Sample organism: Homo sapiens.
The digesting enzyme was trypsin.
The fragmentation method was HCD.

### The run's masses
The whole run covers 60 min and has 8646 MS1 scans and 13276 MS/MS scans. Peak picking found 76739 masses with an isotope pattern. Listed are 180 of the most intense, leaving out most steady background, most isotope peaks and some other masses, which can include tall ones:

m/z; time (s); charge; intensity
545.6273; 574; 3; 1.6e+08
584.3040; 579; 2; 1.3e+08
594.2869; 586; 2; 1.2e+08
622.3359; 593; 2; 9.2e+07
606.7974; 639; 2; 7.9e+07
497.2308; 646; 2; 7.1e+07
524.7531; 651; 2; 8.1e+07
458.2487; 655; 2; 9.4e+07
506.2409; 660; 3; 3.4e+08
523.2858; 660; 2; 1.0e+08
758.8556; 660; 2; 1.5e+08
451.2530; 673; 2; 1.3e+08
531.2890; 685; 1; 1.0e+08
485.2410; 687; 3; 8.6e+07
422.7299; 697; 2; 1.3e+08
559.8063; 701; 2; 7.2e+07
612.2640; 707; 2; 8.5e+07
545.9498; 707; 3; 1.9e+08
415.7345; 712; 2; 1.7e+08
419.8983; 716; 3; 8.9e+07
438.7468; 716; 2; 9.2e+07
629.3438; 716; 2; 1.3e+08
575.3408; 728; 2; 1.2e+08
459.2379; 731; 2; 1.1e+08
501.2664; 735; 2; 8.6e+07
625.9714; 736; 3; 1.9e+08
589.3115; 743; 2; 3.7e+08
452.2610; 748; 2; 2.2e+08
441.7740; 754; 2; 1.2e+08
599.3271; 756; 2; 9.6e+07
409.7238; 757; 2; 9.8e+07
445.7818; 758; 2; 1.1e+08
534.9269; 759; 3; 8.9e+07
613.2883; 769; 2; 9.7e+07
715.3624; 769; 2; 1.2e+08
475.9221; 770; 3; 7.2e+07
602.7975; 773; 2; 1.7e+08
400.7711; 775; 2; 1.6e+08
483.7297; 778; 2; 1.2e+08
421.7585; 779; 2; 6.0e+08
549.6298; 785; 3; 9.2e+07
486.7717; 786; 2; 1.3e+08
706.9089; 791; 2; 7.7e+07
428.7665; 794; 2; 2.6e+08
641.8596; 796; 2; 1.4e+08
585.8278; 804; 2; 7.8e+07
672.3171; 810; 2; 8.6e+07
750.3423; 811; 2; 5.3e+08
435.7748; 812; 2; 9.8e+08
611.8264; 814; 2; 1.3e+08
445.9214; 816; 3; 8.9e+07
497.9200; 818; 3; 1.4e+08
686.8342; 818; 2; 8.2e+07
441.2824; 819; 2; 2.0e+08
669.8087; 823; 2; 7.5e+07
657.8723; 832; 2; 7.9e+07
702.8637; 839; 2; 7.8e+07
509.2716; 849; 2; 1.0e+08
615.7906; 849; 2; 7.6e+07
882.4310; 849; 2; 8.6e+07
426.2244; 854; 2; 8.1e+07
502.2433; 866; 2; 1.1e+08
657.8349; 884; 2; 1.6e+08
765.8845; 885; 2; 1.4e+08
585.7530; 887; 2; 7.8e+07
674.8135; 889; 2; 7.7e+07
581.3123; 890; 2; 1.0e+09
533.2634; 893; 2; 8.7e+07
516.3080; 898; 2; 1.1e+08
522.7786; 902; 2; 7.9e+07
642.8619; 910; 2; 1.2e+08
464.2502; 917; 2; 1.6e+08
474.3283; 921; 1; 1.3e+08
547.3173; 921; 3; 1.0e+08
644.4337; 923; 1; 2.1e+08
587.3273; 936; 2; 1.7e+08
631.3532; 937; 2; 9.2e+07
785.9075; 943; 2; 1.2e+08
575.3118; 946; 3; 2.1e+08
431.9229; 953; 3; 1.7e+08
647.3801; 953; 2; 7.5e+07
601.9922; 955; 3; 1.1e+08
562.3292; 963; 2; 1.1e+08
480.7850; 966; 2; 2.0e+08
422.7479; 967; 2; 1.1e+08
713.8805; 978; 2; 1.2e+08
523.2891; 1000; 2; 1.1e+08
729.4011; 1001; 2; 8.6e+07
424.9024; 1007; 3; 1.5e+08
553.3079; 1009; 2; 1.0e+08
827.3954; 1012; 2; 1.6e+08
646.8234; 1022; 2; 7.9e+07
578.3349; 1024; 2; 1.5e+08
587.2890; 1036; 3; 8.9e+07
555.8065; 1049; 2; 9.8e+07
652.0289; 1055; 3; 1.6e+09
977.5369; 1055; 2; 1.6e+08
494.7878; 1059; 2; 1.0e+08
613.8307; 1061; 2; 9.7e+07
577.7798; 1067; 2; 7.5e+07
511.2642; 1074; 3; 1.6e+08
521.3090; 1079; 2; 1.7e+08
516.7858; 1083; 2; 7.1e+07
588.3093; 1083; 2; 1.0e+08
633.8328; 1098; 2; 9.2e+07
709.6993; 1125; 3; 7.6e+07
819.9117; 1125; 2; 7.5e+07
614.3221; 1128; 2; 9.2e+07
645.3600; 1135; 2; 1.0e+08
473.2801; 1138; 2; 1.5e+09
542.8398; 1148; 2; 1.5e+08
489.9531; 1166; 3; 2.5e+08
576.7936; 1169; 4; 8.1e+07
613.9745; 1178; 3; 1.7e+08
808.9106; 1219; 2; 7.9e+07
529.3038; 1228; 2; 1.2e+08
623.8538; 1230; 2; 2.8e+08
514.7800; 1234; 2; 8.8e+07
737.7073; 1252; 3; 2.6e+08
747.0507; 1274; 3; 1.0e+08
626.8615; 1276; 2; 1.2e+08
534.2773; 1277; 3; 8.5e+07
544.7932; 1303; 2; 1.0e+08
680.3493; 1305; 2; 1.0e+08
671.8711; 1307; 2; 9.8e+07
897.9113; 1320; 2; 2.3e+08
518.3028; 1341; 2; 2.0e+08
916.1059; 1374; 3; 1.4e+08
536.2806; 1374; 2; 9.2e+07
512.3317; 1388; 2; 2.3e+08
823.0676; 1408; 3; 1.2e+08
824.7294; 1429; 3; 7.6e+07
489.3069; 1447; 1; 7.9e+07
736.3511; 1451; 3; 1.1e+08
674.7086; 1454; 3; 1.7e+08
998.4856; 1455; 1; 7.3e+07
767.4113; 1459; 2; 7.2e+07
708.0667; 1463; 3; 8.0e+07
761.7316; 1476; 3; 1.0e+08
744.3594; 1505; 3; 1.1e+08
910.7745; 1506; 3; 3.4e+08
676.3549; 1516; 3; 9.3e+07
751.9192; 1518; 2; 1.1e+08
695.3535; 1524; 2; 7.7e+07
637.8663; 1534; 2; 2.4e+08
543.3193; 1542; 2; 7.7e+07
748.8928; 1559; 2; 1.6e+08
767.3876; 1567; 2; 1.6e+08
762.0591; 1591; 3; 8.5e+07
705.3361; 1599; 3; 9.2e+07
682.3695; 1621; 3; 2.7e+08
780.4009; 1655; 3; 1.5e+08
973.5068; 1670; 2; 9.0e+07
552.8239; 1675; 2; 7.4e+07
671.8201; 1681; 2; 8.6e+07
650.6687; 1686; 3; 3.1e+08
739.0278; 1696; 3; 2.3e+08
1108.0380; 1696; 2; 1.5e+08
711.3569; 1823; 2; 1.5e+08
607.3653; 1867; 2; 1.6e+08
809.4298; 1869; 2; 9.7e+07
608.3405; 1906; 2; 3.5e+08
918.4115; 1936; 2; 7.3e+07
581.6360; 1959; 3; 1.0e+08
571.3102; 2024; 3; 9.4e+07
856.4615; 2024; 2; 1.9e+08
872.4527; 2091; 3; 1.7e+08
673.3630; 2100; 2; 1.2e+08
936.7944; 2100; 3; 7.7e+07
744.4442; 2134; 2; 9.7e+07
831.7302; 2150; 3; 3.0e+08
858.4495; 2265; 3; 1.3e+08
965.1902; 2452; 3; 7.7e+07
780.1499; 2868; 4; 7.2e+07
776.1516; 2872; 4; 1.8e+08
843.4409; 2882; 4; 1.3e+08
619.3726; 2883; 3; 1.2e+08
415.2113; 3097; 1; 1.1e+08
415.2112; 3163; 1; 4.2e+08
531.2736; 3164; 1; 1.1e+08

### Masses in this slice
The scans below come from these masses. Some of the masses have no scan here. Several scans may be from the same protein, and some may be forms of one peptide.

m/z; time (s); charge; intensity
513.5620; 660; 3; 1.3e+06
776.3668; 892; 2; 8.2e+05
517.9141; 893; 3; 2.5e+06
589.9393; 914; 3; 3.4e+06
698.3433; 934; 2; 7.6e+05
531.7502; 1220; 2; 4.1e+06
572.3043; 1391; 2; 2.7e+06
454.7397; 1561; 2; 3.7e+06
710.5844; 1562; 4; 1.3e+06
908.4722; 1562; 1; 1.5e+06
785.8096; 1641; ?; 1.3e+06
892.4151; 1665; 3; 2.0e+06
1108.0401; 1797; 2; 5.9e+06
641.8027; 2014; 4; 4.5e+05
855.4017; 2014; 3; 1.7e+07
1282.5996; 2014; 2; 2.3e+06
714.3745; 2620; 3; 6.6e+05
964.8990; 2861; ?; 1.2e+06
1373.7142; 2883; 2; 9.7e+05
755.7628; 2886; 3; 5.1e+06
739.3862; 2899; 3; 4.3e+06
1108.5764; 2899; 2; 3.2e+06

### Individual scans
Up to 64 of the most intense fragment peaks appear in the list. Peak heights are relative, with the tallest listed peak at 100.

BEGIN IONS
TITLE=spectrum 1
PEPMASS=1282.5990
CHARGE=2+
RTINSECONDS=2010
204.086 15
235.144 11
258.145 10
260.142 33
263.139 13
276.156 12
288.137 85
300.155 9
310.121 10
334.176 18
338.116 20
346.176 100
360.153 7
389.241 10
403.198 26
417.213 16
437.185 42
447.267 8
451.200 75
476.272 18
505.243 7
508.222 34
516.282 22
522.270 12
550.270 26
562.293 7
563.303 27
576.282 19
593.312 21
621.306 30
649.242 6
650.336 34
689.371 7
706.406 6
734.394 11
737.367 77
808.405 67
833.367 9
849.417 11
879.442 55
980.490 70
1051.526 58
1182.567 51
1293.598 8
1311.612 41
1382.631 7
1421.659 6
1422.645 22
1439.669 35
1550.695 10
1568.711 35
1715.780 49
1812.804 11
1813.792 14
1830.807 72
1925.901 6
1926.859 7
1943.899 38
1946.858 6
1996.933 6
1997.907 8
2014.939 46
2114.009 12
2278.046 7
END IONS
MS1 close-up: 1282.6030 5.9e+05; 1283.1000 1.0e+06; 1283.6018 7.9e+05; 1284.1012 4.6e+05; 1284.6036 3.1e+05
Putative peptide: LC[+71.0371]YVALDFEQEMATAASSSSLEK, confident, 99%
From: Actin, cytoplasmic 2 (ACTG1, P63261) (or a close relative)
Interpreted peaks: 235.144 is int(YV-CO), 258.145 is y2-H2O, 260.142 is a2, 263.139 is int(YV), 276.156 is y2, 288.137 is b2, 300.155 is int(ALD), 310.121 is int(C[+71.0371]Y-CO), 334.176 is int(YVA), 338.116 is int(C[+71.0371]Y), 389.241 is y3, 437.185 is int(C[+71.0371]YV), 451.200 is b3, 476.272 is y4, 508.222 is int(C[+71.0371]YVA), 550.270 is b4, 563.303 is y5, 593.312 is a5, 621.306 is b5, 650.336 is y6, 734.394 is b6, 737.367 is y7, 808.405 is y8, 849.417 is b7, 879.442 is y9, 980.490 is y10, 1051.526 is y11, 1182.567 is y12, 1293.598 is y13-H2O, 1311.612 is y13, 1382.631 is b11, 1421.659 is y14-H2O, 1422.645 is y14-NH3, 1439.669 is y14, 1550.695 is y15-H2O, 1568.711 is y15, 1715.780 is y16, 1812.804 is y17-H2O, 1813.792 is y17-NH3, 1830.807 is y17, 1926.859 is y18-NH3, 1943.899 is y18, 1996.933 is y19-H2O, 1997.907 is y19-NH3, 2014.939 is y19, 2114.009 is y20

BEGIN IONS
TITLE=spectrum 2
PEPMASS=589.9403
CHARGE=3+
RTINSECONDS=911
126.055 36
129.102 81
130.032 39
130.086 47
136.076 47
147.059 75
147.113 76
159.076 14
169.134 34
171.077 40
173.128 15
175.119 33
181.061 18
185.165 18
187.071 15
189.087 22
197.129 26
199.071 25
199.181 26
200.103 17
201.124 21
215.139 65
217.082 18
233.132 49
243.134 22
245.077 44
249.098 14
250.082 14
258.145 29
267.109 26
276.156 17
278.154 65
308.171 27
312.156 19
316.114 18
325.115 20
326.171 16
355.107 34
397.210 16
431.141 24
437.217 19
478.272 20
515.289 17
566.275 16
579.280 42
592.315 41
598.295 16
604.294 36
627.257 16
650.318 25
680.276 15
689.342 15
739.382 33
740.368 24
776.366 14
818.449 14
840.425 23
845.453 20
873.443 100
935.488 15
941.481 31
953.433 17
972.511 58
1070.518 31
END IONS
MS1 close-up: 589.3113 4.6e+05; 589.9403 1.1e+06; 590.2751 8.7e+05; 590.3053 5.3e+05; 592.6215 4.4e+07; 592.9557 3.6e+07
Putative peptide: ESC[+71.0371]GIHETTFNSIMK, confident, 99%
From: Actin, cytoplasmic 2 (ACTG1, P63261) (or a close relative)
Interpreted peaks: 129.102 is y1-H2O, 130.086 is y1-NH3, 147.113 is y1, 189.087 is a2, 199.071 is b2-H2O, 217.082 is b2, 278.154 is y2, 308.171 is int(GIH), 437.217 is int(GIHE), 478.272 is y4, 592.315 is y5, 604.294 is y10++, 680.276 is b6-H2O, 689.342 is y12++, 739.382 is y6, 776.366 is y13++, 840.425 is y7, 941.481 is y8, 1070.518 is y9

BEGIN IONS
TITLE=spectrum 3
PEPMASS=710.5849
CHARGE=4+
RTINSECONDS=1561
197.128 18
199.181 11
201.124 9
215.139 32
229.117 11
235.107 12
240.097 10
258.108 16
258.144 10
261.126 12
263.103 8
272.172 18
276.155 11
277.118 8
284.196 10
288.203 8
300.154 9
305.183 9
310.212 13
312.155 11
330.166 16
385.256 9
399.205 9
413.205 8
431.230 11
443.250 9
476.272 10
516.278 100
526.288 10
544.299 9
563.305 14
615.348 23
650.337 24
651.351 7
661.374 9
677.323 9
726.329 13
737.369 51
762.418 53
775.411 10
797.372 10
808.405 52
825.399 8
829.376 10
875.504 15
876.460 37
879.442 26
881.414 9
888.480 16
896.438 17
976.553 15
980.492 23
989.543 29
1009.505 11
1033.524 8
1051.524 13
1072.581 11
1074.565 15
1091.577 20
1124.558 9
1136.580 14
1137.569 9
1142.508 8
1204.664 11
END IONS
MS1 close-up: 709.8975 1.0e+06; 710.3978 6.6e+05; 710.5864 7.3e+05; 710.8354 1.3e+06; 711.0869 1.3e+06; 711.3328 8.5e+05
Putative peptide: EKLC[+71.0371]YVALDFEQEM[+15.9949]ATAASSSSLEK with an M+2 precursor, leaning, 70% / EKLC[+71.0371]YVALDFEQ[+0.9840]EM[+15.9949]ATAASSSSLEK with an M+1 precursor, doubtful, 20%
Either deamidation, or the instrument picked a heavier isotope.
From: Actin, cytoplasmic 2 (ACTG1, P63261) (or a close relative)
Interpreted peaks for the leading candidate: 258.144 is b2, 276.155 is y2, 284.196 is int(VAL), 300.154 is int(ALD), 312.155 is int(SLE-H2O), 330.166 is int(SLE), 476.272 is y4, 563.305 is y5, 650.337 is y6, 737.369 is y7, 808.405 is y8, 879.442 is y9, 980.492 is y10, 1033.524 is y11-H2O, 1051.524 is y11

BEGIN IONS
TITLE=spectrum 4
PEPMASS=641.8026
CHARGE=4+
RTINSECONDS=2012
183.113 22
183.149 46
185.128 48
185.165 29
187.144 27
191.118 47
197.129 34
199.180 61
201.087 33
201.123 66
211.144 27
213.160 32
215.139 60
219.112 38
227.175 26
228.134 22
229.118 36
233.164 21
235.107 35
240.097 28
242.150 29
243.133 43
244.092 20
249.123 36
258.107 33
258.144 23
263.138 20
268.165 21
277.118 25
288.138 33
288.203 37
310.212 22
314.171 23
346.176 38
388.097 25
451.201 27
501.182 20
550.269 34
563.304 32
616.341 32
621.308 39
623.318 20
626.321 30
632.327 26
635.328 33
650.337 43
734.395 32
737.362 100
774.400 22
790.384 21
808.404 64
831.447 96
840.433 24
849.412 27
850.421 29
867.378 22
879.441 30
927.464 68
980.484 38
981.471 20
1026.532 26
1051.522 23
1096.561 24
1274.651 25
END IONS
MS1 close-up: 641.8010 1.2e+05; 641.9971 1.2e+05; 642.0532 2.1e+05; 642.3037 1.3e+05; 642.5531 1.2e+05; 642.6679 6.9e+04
Same neutral mass as scan 1, at another charge and at about the same time. Shared peaks include scan 1's b7, y5, y6, y7, y8, y9, y10 and y11.
Putative peptide: LC[+71.0371]YVALDFEQEMATAASSSSLEK, confident, 99%
From: Actin, cytoplasmic 2 (ACTG1, P63261) (or a close relative)
Interpreted peaks: 258.144 is y2-H2O, 288.138 is b2, 451.201 is b3, 550.269 is b4, 563.304 is y5, 621.308 is b5, 632.327 is y6-H2O, 650.337 is y6, 734.395 is b6, 737.362 is y7, 790.384 is y8-H2O, 808.404 is y8, 849.412 is b7, 850.421 is b7 isotope, 879.441 is y9, 980.484 is y10, 1051.522 is y11

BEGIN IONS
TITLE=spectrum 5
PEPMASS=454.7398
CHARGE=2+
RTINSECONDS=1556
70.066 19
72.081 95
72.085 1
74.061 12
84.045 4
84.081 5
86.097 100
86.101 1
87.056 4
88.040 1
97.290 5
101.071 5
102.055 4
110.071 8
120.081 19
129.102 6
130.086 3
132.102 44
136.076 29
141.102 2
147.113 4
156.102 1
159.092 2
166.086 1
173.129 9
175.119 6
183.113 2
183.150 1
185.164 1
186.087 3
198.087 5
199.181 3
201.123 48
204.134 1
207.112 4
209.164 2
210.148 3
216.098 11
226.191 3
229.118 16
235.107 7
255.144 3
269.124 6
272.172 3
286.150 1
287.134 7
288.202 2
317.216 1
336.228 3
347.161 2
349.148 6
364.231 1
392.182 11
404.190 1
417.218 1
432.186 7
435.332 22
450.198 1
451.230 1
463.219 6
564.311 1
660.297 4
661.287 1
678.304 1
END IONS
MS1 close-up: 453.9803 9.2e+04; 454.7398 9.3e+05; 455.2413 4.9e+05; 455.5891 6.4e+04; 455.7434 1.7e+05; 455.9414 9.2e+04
Putative peptide: DLYANTVL, fairly confident, 90%
From: Actin, cytoplasmic 2 (ACTG1, P63261) (or a close relative)
Interpreted peaks: 72.081 is immonium V, 74.061 is immonium T, 86.097 is immonium L/I, 87.056 is immonium N, 88.040 is a1, 132.102 is y1, 136.076 is immonium Y, 186.087 is int(AN), 198.087 is int(NT-H2O), 201.123 is a2, 207.112 is int(YA-CO), 216.098 is int(NT), 229.118 is b2, 235.107 is int(YA), 269.124 is int(ANT-H2O), 287.134 is int(ANT), 349.148 is int(YAN), 392.182 is b3, 450.198 is int(YANT), 463.219 is b4, 660.297 is b6-H2O, 661.287 is b6-NH3, 678.304 is b6

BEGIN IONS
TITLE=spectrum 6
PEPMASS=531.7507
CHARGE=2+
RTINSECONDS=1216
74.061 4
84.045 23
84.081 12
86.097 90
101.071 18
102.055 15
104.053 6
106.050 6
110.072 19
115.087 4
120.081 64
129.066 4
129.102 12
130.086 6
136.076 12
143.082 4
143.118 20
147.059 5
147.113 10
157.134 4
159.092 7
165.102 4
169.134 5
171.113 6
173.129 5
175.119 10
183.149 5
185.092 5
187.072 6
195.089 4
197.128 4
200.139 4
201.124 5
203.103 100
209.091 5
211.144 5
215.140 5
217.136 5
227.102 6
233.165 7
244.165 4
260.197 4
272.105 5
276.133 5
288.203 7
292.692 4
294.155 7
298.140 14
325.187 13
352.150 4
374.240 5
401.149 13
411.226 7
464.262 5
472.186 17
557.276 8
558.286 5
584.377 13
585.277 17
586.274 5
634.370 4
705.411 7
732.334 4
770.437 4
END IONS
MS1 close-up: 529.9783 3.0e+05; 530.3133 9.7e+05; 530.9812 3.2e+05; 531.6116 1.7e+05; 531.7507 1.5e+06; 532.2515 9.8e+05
Putative peptide: C[+71.0371]PEALFQPS, tentative, 50% / C[+71.0371]PEAIFQPS, tentative, 50%
The I/L forms fit the peaks equally well.
From: Actin, cytoplasmic 2 (ACTG1, P63261) (or a close relative)
Interpreted peaks for the leading candidate: 84.045 is immonium E-H2O, 86.097 is immonium L/I, 101.071 is immonium Q, 102.055 is immonium E, 106.050 is y1, 120.081 is immonium F, 147.059 is a1, 185.092 is y2-H2O, 203.103 is y2, 209.091 is int(PE-H2O), 227.102 is int(PE), 272.105 is b2, 276.133 is int(FQ), 298.140 is int(PEA), 401.149 is b3, 411.226 is int(PEAL), 472.186 is b4, 557.276 is a5, 585.277 is b5, 732.334 is b6

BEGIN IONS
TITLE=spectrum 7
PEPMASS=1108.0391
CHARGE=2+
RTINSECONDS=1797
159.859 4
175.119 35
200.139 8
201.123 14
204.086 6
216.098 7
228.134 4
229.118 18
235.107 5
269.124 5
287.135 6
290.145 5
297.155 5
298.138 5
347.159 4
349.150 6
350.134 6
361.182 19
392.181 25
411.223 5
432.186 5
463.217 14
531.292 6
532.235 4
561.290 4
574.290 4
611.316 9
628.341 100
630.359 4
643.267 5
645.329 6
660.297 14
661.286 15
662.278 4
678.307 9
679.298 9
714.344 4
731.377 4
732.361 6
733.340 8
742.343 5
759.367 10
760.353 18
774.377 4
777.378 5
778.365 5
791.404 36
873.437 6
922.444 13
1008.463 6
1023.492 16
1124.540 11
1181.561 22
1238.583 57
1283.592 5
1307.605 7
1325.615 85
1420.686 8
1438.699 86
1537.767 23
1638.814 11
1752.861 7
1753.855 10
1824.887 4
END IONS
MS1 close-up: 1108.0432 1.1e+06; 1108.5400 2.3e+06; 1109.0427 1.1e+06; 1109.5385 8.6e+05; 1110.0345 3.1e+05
Compared with scan 5, this peptide measures about 1306.60 Da heavier. Recurring here: that scan's b2, b3, b4 and b6. Moved by the same mass: that scan's y1 to 1438.699 (y14 here).
Putative peptide: DLYANTVLSGGTTMYPGIADR, confident, 99%
From: Actin, cytoplasmic 2 (ACTG1, P63261) (or a close relative)
Interpreted peaks: 175.119 is y1, 201.123 is a2, 216.098 is int(NT), 229.118 is b2, 235.107 is int(YA), 269.124 is int(ANT-H2O), 287.135 is int(ANT), 290.145 is y2, 349.150 is int(YAN), 361.182 is y3, 392.181 is b3, 463.217 is b4, 531.292 is y5, 611.316 is y6-NH3, 628.341 is y6, 660.297 is b6-H2O, 661.286 is b6-NH3, 678.307 is b6, 759.367 is b7-H2O, 760.353 is b7-NH3, 774.377 is y7-NH3, 777.378 is b7, 791.404 is y7, 873.437 is b8-NH3, 922.444 is y8, 1023.492 is y9, 1124.540 is y10, 1181.561 is y11, 1238.583 is y12, 1307.605 is y13-H2O, 1325.615 is y13, 1420.686 is y14-H2O, 1438.699 is y14, 1537.767 is y15, 1638.814 is y16, 1752.861 is y17, 1753.855 is y17 isotope

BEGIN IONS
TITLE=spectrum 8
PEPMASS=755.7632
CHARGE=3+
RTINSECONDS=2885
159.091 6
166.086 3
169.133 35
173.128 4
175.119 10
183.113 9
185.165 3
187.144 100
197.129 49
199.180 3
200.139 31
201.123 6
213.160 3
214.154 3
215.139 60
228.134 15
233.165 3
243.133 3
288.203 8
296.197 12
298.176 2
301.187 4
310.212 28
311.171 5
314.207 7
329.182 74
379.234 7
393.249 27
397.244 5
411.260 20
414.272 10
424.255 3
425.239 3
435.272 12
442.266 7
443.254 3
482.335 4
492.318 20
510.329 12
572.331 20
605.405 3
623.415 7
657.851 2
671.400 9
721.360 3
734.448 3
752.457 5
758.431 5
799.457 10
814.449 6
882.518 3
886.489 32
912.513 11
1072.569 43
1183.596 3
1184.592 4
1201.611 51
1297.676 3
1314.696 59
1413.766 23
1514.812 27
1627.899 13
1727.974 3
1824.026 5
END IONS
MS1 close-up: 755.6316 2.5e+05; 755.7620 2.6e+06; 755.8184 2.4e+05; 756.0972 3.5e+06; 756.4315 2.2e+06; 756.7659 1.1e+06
Putative peptide: TLNIPVLTVIEWSQVHFLR, confident, 99%
From: Lysosome membrane protein 2 (SCARB2, Q14108)
Interpreted peaks: 159.091 is immonium W, 173.128 is int(TV-CO), 175.119 is y1, 183.113 is int(TV-H2O), 185.165 is int(VL-CO), 187.144 is a2, 197.129 is b2-H2O, 200.139 is int(LN-CO), 201.123 is int(TV), 213.160 is int(VL), 215.139 is b2, 228.134 is int(LN), 243.133 is int(IE), 288.203 is y2, 296.197 is int(VLT-H2O), 301.187 is a3, 310.212 is int(IPV), 311.171 is b3-H2O, 314.207 is int(VLT), 329.182 is b3, 411.260 is int(PVLT), 414.272 is a4, 424.255 is b4-H2O, 425.239 is b4-NH3, 435.272 is y3, 442.266 is b4, 510.329 is int(PVLTV), 572.331 is y4, 623.415 is int(PVLTVI), 657.851 is y10++, 671.400 is y5, 734.448 is b7-NH3, 799.457 is y6, 814.449 is y13++, 886.489 is y7, 912.513 is y15++, 1072.569 is y8, 1183.596 is y9-H2O, 1184.592 is y9-NH3, 1201.611 is y9, 1297.676 is y10-NH3, 1314.696 is y10, 1413.766 is y11, 1514.812 is y12, 1627.899 is y13, 1824.026 is y15

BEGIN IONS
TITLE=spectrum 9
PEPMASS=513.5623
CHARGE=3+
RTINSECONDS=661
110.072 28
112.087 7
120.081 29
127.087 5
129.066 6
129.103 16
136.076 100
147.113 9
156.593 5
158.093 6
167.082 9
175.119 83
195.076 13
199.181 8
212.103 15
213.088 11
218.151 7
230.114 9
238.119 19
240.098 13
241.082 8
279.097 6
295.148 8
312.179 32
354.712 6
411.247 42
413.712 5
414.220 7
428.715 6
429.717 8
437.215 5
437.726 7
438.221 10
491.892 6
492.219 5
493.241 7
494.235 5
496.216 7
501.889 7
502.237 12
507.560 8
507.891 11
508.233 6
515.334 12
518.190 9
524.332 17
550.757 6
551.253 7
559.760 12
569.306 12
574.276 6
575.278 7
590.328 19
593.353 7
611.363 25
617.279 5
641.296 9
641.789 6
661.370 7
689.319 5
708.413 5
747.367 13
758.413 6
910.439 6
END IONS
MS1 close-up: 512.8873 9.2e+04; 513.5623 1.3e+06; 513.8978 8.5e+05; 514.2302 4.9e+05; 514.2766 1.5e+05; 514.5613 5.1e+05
Putative peptide: QEYDEAGPSIVHR, carrying a potassium ion in place of a proton (+37.956 Da) at an undetermined site, fairly confident, 90%
From: Actin, alpha cardiac muscle 1 (ACTC1, P68032) (or a close relative)
Interpreted peaks: 110.072 is immonium H, 112.087 is immonium R-NH3, 129.066 is int(AG), 136.076 is immonium Y, 156.593 is y2++, 158.093 is y1-NH3, 175.119 is y1, 230.114 is a2, 240.098 is b2-H2O, 241.082 is b2-NH3, 279.097 is int(YD), 312.179 is y2, 354.712 is y6++, 411.247 is y3, 493.241 is y9-H2O++, 502.237 is y9++, 507.560 is prec-H2O+++, 507.891 is prec-H2O+++ isotope, 518.190 is b4-H2O, 524.332 is y4, 559.760 is y10++, 593.353 is y5-H2O, 611.363 is y5, 708.413 is y6

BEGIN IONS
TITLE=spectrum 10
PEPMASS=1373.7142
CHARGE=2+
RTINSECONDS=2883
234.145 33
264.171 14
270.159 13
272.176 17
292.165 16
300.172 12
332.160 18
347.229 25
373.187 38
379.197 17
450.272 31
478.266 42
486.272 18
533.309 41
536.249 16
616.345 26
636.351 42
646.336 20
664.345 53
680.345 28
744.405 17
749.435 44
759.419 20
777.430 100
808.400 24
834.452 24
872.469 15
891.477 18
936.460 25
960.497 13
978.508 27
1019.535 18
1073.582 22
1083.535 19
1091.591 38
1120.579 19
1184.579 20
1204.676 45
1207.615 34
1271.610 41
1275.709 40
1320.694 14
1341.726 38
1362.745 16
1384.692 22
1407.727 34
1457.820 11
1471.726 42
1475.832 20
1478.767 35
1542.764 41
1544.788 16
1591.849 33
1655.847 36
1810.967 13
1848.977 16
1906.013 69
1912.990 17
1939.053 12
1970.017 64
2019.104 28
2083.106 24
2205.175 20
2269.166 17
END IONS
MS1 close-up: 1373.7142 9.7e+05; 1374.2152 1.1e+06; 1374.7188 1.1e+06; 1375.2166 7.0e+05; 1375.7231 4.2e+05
Putative peptide: KYSVWIGGSILASLSTFQQM[+15.9949]WISK, confident, 99%
From: Actin, cytoplasmic 2 (ACTG1, P63261) (or a close relative)
Interpreted peaks: 234.145 is y2, 264.171 is a2, 272.176 is int(WI-CO), 292.165 is b2, 300.172 is int(WI), 347.229 is y3, 373.187 is int(SVW), 379.197 is b3, 450.272 is a4, 478.266 is b4, 486.272 is int(SVWI), 533.309 is y4, 536.249 is int(YSVW), 616.345 is y5-CH4SO, 636.351 is a5, 646.336 is b5-H2O, 664.345 is b5, 680.345 is y5, 744.405 is y6-CH4SO, 749.435 is a6, 759.419 is b6-H2O, 777.430 is b6, 808.400 is y6, 834.452 is b7, 872.469 is y7-CH4SO, 891.477 is b8, 936.460 is y7, 960.497 is b9-H2O, 978.508 is b9, 1019.535 is y8-CH4SO, 1073.582 is b10-H2O, 1083.535 is y8, 1091.591 is b10, 1120.579 is y9-CH4SO, 1184.579 is y9, 1204.676 is b11, 1207.615 is y10-CH4SO, 1271.610 is y10, 1275.709 is b12, 1320.694 is y11-CH4SO, 1341.726 is prec-CH4SO++, 1362.745 is b13, 1384.692 is y11, 1407.727 is y12-CH4SO, 1457.820 is b14-H2O, 1471.726 is y12, 1475.832 is b14, 1478.767 is y13-CH4SO, 1542.764 is y13, 1591.849 is y14-CH4SO, 1655.847 is y14, 1810.967 is b17, 1848.977 is y17-CH4SO, 1906.013 is y18-CH4SO, 1912.990 is y17, 1939.053 is b18, 1970.017 is y18, 2019.104 is y19-CH4SO, 2083.106 is y19, 2205.175 is y20-CH4SO, 2269.166 is y20

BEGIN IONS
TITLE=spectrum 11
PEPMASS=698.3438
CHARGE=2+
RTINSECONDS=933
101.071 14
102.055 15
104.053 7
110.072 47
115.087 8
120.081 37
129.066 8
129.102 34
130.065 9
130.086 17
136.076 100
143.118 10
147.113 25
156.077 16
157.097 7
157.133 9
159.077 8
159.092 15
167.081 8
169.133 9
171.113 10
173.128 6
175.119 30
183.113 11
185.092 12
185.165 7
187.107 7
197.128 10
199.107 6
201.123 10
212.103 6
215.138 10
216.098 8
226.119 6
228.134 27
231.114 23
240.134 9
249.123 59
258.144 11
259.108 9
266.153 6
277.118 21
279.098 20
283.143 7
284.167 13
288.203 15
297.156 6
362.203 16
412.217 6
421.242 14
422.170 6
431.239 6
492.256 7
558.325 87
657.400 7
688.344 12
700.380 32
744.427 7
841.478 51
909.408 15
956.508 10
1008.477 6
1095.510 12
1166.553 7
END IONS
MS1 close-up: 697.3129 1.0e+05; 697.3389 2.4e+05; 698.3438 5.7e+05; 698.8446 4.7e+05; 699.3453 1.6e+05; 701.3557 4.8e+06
Putative peptide: EFYDPSVPVSQK, confident, 99%
From: Claudin-5 (CLDN5, O00501)
Interpreted peaks: 101.071 is immonium Q, 102.055 is a1, 120.081 is immonium F, 129.102 is y1-H2O, 130.086 is y1-NH3, 136.076 is immonium Y, 147.113 is y1, 157.097 is int(PS-CO), 167.081 is int(PS-H2O), 169.133 is int(VP-CO), 185.092 is int(PS), 187.107 is int(SV), 197.128 is int(VP), 216.098 is int(SQ), 249.123 is a2, 258.144 is y2-NH3, 259.108 is b2-H2O, 277.118 is b2, 279.098 is int(YD), 362.203 is y3, 412.217 is int(PVSQ), 421.242 is y8++, 422.170 is b3-H2O, 558.325 is y5, 657.400 is y6, 744.427 is y7, 841.478 is y8, 956.508 is y9

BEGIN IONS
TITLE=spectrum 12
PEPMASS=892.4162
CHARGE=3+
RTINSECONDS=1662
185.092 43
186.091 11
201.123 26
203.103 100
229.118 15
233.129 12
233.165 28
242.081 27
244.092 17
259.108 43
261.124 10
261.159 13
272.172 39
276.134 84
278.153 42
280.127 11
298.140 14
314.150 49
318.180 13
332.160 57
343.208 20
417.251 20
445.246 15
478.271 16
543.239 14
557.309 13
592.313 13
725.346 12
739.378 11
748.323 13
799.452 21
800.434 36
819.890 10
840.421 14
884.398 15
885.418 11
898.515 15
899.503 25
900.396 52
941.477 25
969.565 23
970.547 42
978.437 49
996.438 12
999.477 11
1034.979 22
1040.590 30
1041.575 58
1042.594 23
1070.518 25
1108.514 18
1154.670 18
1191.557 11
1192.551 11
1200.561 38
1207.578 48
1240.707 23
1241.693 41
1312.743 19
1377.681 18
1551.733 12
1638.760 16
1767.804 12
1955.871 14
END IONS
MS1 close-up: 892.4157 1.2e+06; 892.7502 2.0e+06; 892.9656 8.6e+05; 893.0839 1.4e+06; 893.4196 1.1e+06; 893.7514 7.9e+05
Relative to scan 2, this peptide measures about 907.43 Da heavier. The peaks in common include that scan's y2, y4, y5, y6, y7, y8 and y9.
Putative peptide: FQPSFLGMESC[+71.0371]GIHETTFNSIMK, confident, 99%
From: Actin, cytoplasmic 2 (ACTG1, P63261) (or a close relative)
Interpreted peaks: 259.108 is b2-NH3, 261.124 is y2-NH3, 276.134 is b2, 278.153 is y2, 314.150 is int(PSF-H2O), 318.180 is int(FLG), 332.160 is int(PSF), 445.246 is int(PSFL), 478.271 is y4, 592.313 is y5, 739.378 is y6, 819.890 is y14++, 840.421 is y7, 884.398 is y15++, 941.477 is y8, 978.437 is y17++, 1034.979 is y18++, 1070.518 is y9, 1108.514 is y19++, 1191.557 is y21-H2O++, 1200.561 is y21++, 1207.578 is y10, 1377.681 is y12, 1551.733 is y13, 1638.760 is y14, 1767.804 is y15, 1955.871 is y17

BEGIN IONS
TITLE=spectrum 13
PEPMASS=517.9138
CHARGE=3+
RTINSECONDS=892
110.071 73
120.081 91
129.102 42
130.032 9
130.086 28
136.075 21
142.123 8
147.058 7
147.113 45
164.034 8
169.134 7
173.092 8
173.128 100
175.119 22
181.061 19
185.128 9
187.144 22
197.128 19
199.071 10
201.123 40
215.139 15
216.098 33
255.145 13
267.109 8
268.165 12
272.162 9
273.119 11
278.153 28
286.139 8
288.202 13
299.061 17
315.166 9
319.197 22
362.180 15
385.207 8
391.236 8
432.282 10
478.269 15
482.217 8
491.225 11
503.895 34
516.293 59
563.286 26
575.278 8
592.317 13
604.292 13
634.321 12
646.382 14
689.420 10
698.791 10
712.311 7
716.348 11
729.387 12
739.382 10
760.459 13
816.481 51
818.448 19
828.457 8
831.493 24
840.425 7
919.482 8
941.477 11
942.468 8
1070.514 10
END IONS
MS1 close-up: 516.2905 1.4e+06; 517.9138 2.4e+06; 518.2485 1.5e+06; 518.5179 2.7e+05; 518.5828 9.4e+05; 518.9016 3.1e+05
Compared with scan 2, this peptide measures about 216.08 Da lighter. Shared peaks include scan 2's y2, y4, y5, y6, y7, y8, y9 and y10++.
Putative peptide: C[+71.0371]GIHETTFNSIMK, confident, 99%
From: Actin, cytoplasmic 2 (ACTG1, P63261) (or a close relative)
Interpreted peaks: 110.071 is immonium H, 120.081 is immonium F, 129.102 is y1-H2O, 130.086 is y1-NH3, 147.058 is a1, 147.113 is y1, 278.153 is y2, 315.166 is int(NSI), 391.236 is y3, 478.269 is y4, 482.217 is b4, 575.278 is y5-NH3, 592.317 is y5, 604.292 is y10++, 712.311 is b6, 739.382 is y6, 840.425 is y7, 941.477 is y8, 1070.514 is y9

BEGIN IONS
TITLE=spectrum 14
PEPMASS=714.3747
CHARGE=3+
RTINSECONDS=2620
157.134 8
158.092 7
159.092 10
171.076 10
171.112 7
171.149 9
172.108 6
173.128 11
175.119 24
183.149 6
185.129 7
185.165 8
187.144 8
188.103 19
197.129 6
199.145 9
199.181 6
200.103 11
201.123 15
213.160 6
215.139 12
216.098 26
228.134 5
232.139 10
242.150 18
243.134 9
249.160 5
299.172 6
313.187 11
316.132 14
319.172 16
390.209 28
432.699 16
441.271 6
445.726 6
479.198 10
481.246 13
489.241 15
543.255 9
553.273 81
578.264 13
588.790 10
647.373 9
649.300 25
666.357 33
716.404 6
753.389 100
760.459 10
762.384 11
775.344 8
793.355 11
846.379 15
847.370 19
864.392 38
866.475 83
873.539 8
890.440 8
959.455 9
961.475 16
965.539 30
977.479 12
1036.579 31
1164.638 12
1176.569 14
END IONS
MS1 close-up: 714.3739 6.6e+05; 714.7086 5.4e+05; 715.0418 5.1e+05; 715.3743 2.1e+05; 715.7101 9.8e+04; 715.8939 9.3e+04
Putative peptide: NTPAM[+15.9949]YVAIQAVLSLYASGR, confident, 98%
From: Actin, cytoplasmic 2 (ACTG1, P63261) (or a close relative)
Interpreted peaks: 157.134 is int(AI-CO), 158.092 is y1-NH3, 171.112 is int(VA), 172.108 is int(QA-CO), 173.128 is int(LS-CO), 175.119 is y1, 185.129 is int(AI), 185.165 is int(VL-CO), 188.103 is a2, 200.103 is int(QA), 201.123 is int(LS), 213.160 is int(VL), 216.098 is b2, 232.139 is y2, 242.150 is int(IQ), 299.172 is int(QAV), 313.187 is int(AIQ), 316.132 is int(PAM[+15.9949]), 319.172 is y3, 390.209 is y4, 479.198 is int(PAM[+15.9949]Y), 553.273 is y5, 578.264 is int(PAM[+15.9949]YV), 649.300 is int(PAM[+15.9949]YVA), 666.357 is y6, 753.389 is y7, 775.344 is b7-H2O, 793.355 is b7, 846.379 is b8-H2O, 847.370 is b8-NH3, 864.392 is b8, 866.475 is y8, 965.539 is y9, 977.479 is b9, 1036.579 is y10, 1164.638 is y11, 1176.569 is b11

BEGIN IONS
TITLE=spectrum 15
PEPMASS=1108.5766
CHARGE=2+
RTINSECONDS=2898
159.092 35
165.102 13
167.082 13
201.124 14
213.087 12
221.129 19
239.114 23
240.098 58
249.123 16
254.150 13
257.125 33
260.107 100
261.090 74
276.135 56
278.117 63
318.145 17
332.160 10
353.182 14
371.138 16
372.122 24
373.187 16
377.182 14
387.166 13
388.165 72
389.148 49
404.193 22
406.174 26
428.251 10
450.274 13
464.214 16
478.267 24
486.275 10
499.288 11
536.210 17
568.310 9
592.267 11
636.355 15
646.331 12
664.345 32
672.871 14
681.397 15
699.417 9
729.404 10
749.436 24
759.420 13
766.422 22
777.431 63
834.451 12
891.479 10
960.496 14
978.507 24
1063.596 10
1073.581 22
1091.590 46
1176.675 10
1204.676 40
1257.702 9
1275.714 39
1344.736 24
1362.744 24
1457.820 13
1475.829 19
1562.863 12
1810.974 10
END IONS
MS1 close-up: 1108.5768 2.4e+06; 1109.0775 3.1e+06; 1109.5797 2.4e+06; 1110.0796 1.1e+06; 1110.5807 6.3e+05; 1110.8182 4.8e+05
Relative to scan 10, this peptide measures about 530.28 Da lighter. The peaks in common include scan 10's b8, b9, b10, b11, b12, b13, b14 and b17. Shifted by that mass: scan 10's y6 to 278.117 (y2 here), y7 to 406.174 (y3 here).
Putative peptide: KYSVWIGGSILASLSTFQQM, confident, 99%
From: Actin, cytoplasmic 2 (ACTG1, P63261) (or a close relative)
Interpreted peaks: 159.092 is immonium W, 201.124 is int(SI), 221.129 is int(TF-CO), 249.123 is int(TF), 257.125 is int(QQ), 260.107 is y2-H2O, 261.090 is y2-NH3, 276.135 is int(FQ), 278.117 is y2, 373.187 is int(SVW), 377.182 is int(TFQ), 388.165 is y3-H2O, 389.148 is y3-NH3, 404.193 is int(FQQ), 406.174 is y3, 450.274 is a4, 464.214 is int(STFQ), 478.267 is b4, 486.275 is int(SVWI), 636.355 is a5, 646.331 is b5-H2O, 664.345 is b5, 672.871 is b13-H2O++, 749.436 is a6, 759.420 is b6-H2O, 777.431 is b6, 834.451 is b7, 891.479 is b8, 960.496 is b9-H2O, 978.507 is b9, 1063.596 is a10, 1073.581 is b10-H2O, 1091.590 is b10, 1176.675 is a11, 1204.676 is b11, 1257.702 is b12-H2O, 1275.714 is b12, 1344.736 is b13-H2O, 1362.744 is b13, 1457.820 is b14-H2O, 1475.829 is b14, 1562.863 is b15, 1810.974 is b17

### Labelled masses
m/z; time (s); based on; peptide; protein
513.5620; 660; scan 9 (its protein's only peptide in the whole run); QEYDEAGPSIVHR + a potassium ion in place of a proton (+37.956 Da) (site open); ACTC1 (or a close relative) (rests on one peptide)
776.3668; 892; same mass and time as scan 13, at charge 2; C[+71.0371]GIHETTFNSIMK; ACTG1 (or a close relative)
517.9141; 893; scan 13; C[+71.0371]GIHETTFNSIMK; ACTG1 (or a close relative)
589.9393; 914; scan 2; ESC[+71.0371]GIHETTFNSIMK; ACTG1 (or a close relative)
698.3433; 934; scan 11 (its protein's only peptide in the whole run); EFYDPSVPVSQK; CLDN5 (rests on one peptide)
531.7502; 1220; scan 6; C[+71.0371]PEALFQPS (I or L uncertain); ACTG1 (or a close relative)
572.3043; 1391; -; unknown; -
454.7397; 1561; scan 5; DLYANTVL; ACTG1 (or a close relative)
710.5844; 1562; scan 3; EKLC[+71.0371]YVALDFEQEM[+15.9949]ATAASSSSLEK with an M+2 precursor (uncertain); ACTG1 (or a close relative)
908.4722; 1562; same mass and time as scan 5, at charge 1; DLYANTVL; ACTG1 (or a close relative)
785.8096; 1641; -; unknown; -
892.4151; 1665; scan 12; FQPSFLGMESC[+71.0371]GIHETTFNSIMK; ACTG1 (or a close relative)
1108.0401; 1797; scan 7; DLYANTVLSGGTTMYPGIADR; ACTG1 (or a close relative)
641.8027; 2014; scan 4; LC[+71.0371]YVALDFEQEMATAASSSSLEK; ACTG1 (or a close relative)
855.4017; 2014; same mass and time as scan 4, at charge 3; LC[+71.0371]YVALDFEQEMATAASSSSLEK; ACTG1 (or a close relative)
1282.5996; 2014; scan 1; LC[+71.0371]YVALDFEQEMATAASSSSLEK; ACTG1 (or a close relative)
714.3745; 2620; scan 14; NTPAM[+15.9949]YVAIQAVLSLYASGR; ACTG1 (or a close relative)
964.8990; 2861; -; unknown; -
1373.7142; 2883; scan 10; KYSVWIGGSILASLSTFQQM[+15.9949]WISK; ACTG1 (or a close relative)
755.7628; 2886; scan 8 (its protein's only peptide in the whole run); TLNIPVLTVIEWSQVHFLR; SCARB2 (rests on one peptide)
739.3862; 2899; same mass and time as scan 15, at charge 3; KYSVWIGGSILASLSTFQQM; ACTG1 (or a close relative)
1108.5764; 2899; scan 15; KYSVWIGGSILASLSTFQQM; ACTG1 (or a close relative)

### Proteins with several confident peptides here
- Scans 1, 2, 3, 4, 5, 6, 7, 10, 12, 13, 14 and 15: 11 peptides of Actin, cytoplasmic 2 (ACTG1, P63261). These scans cover residues 128-147, 214-238, 257-284, 292-312 and 336-359 of its 375 residues. Each could also come from a close relative.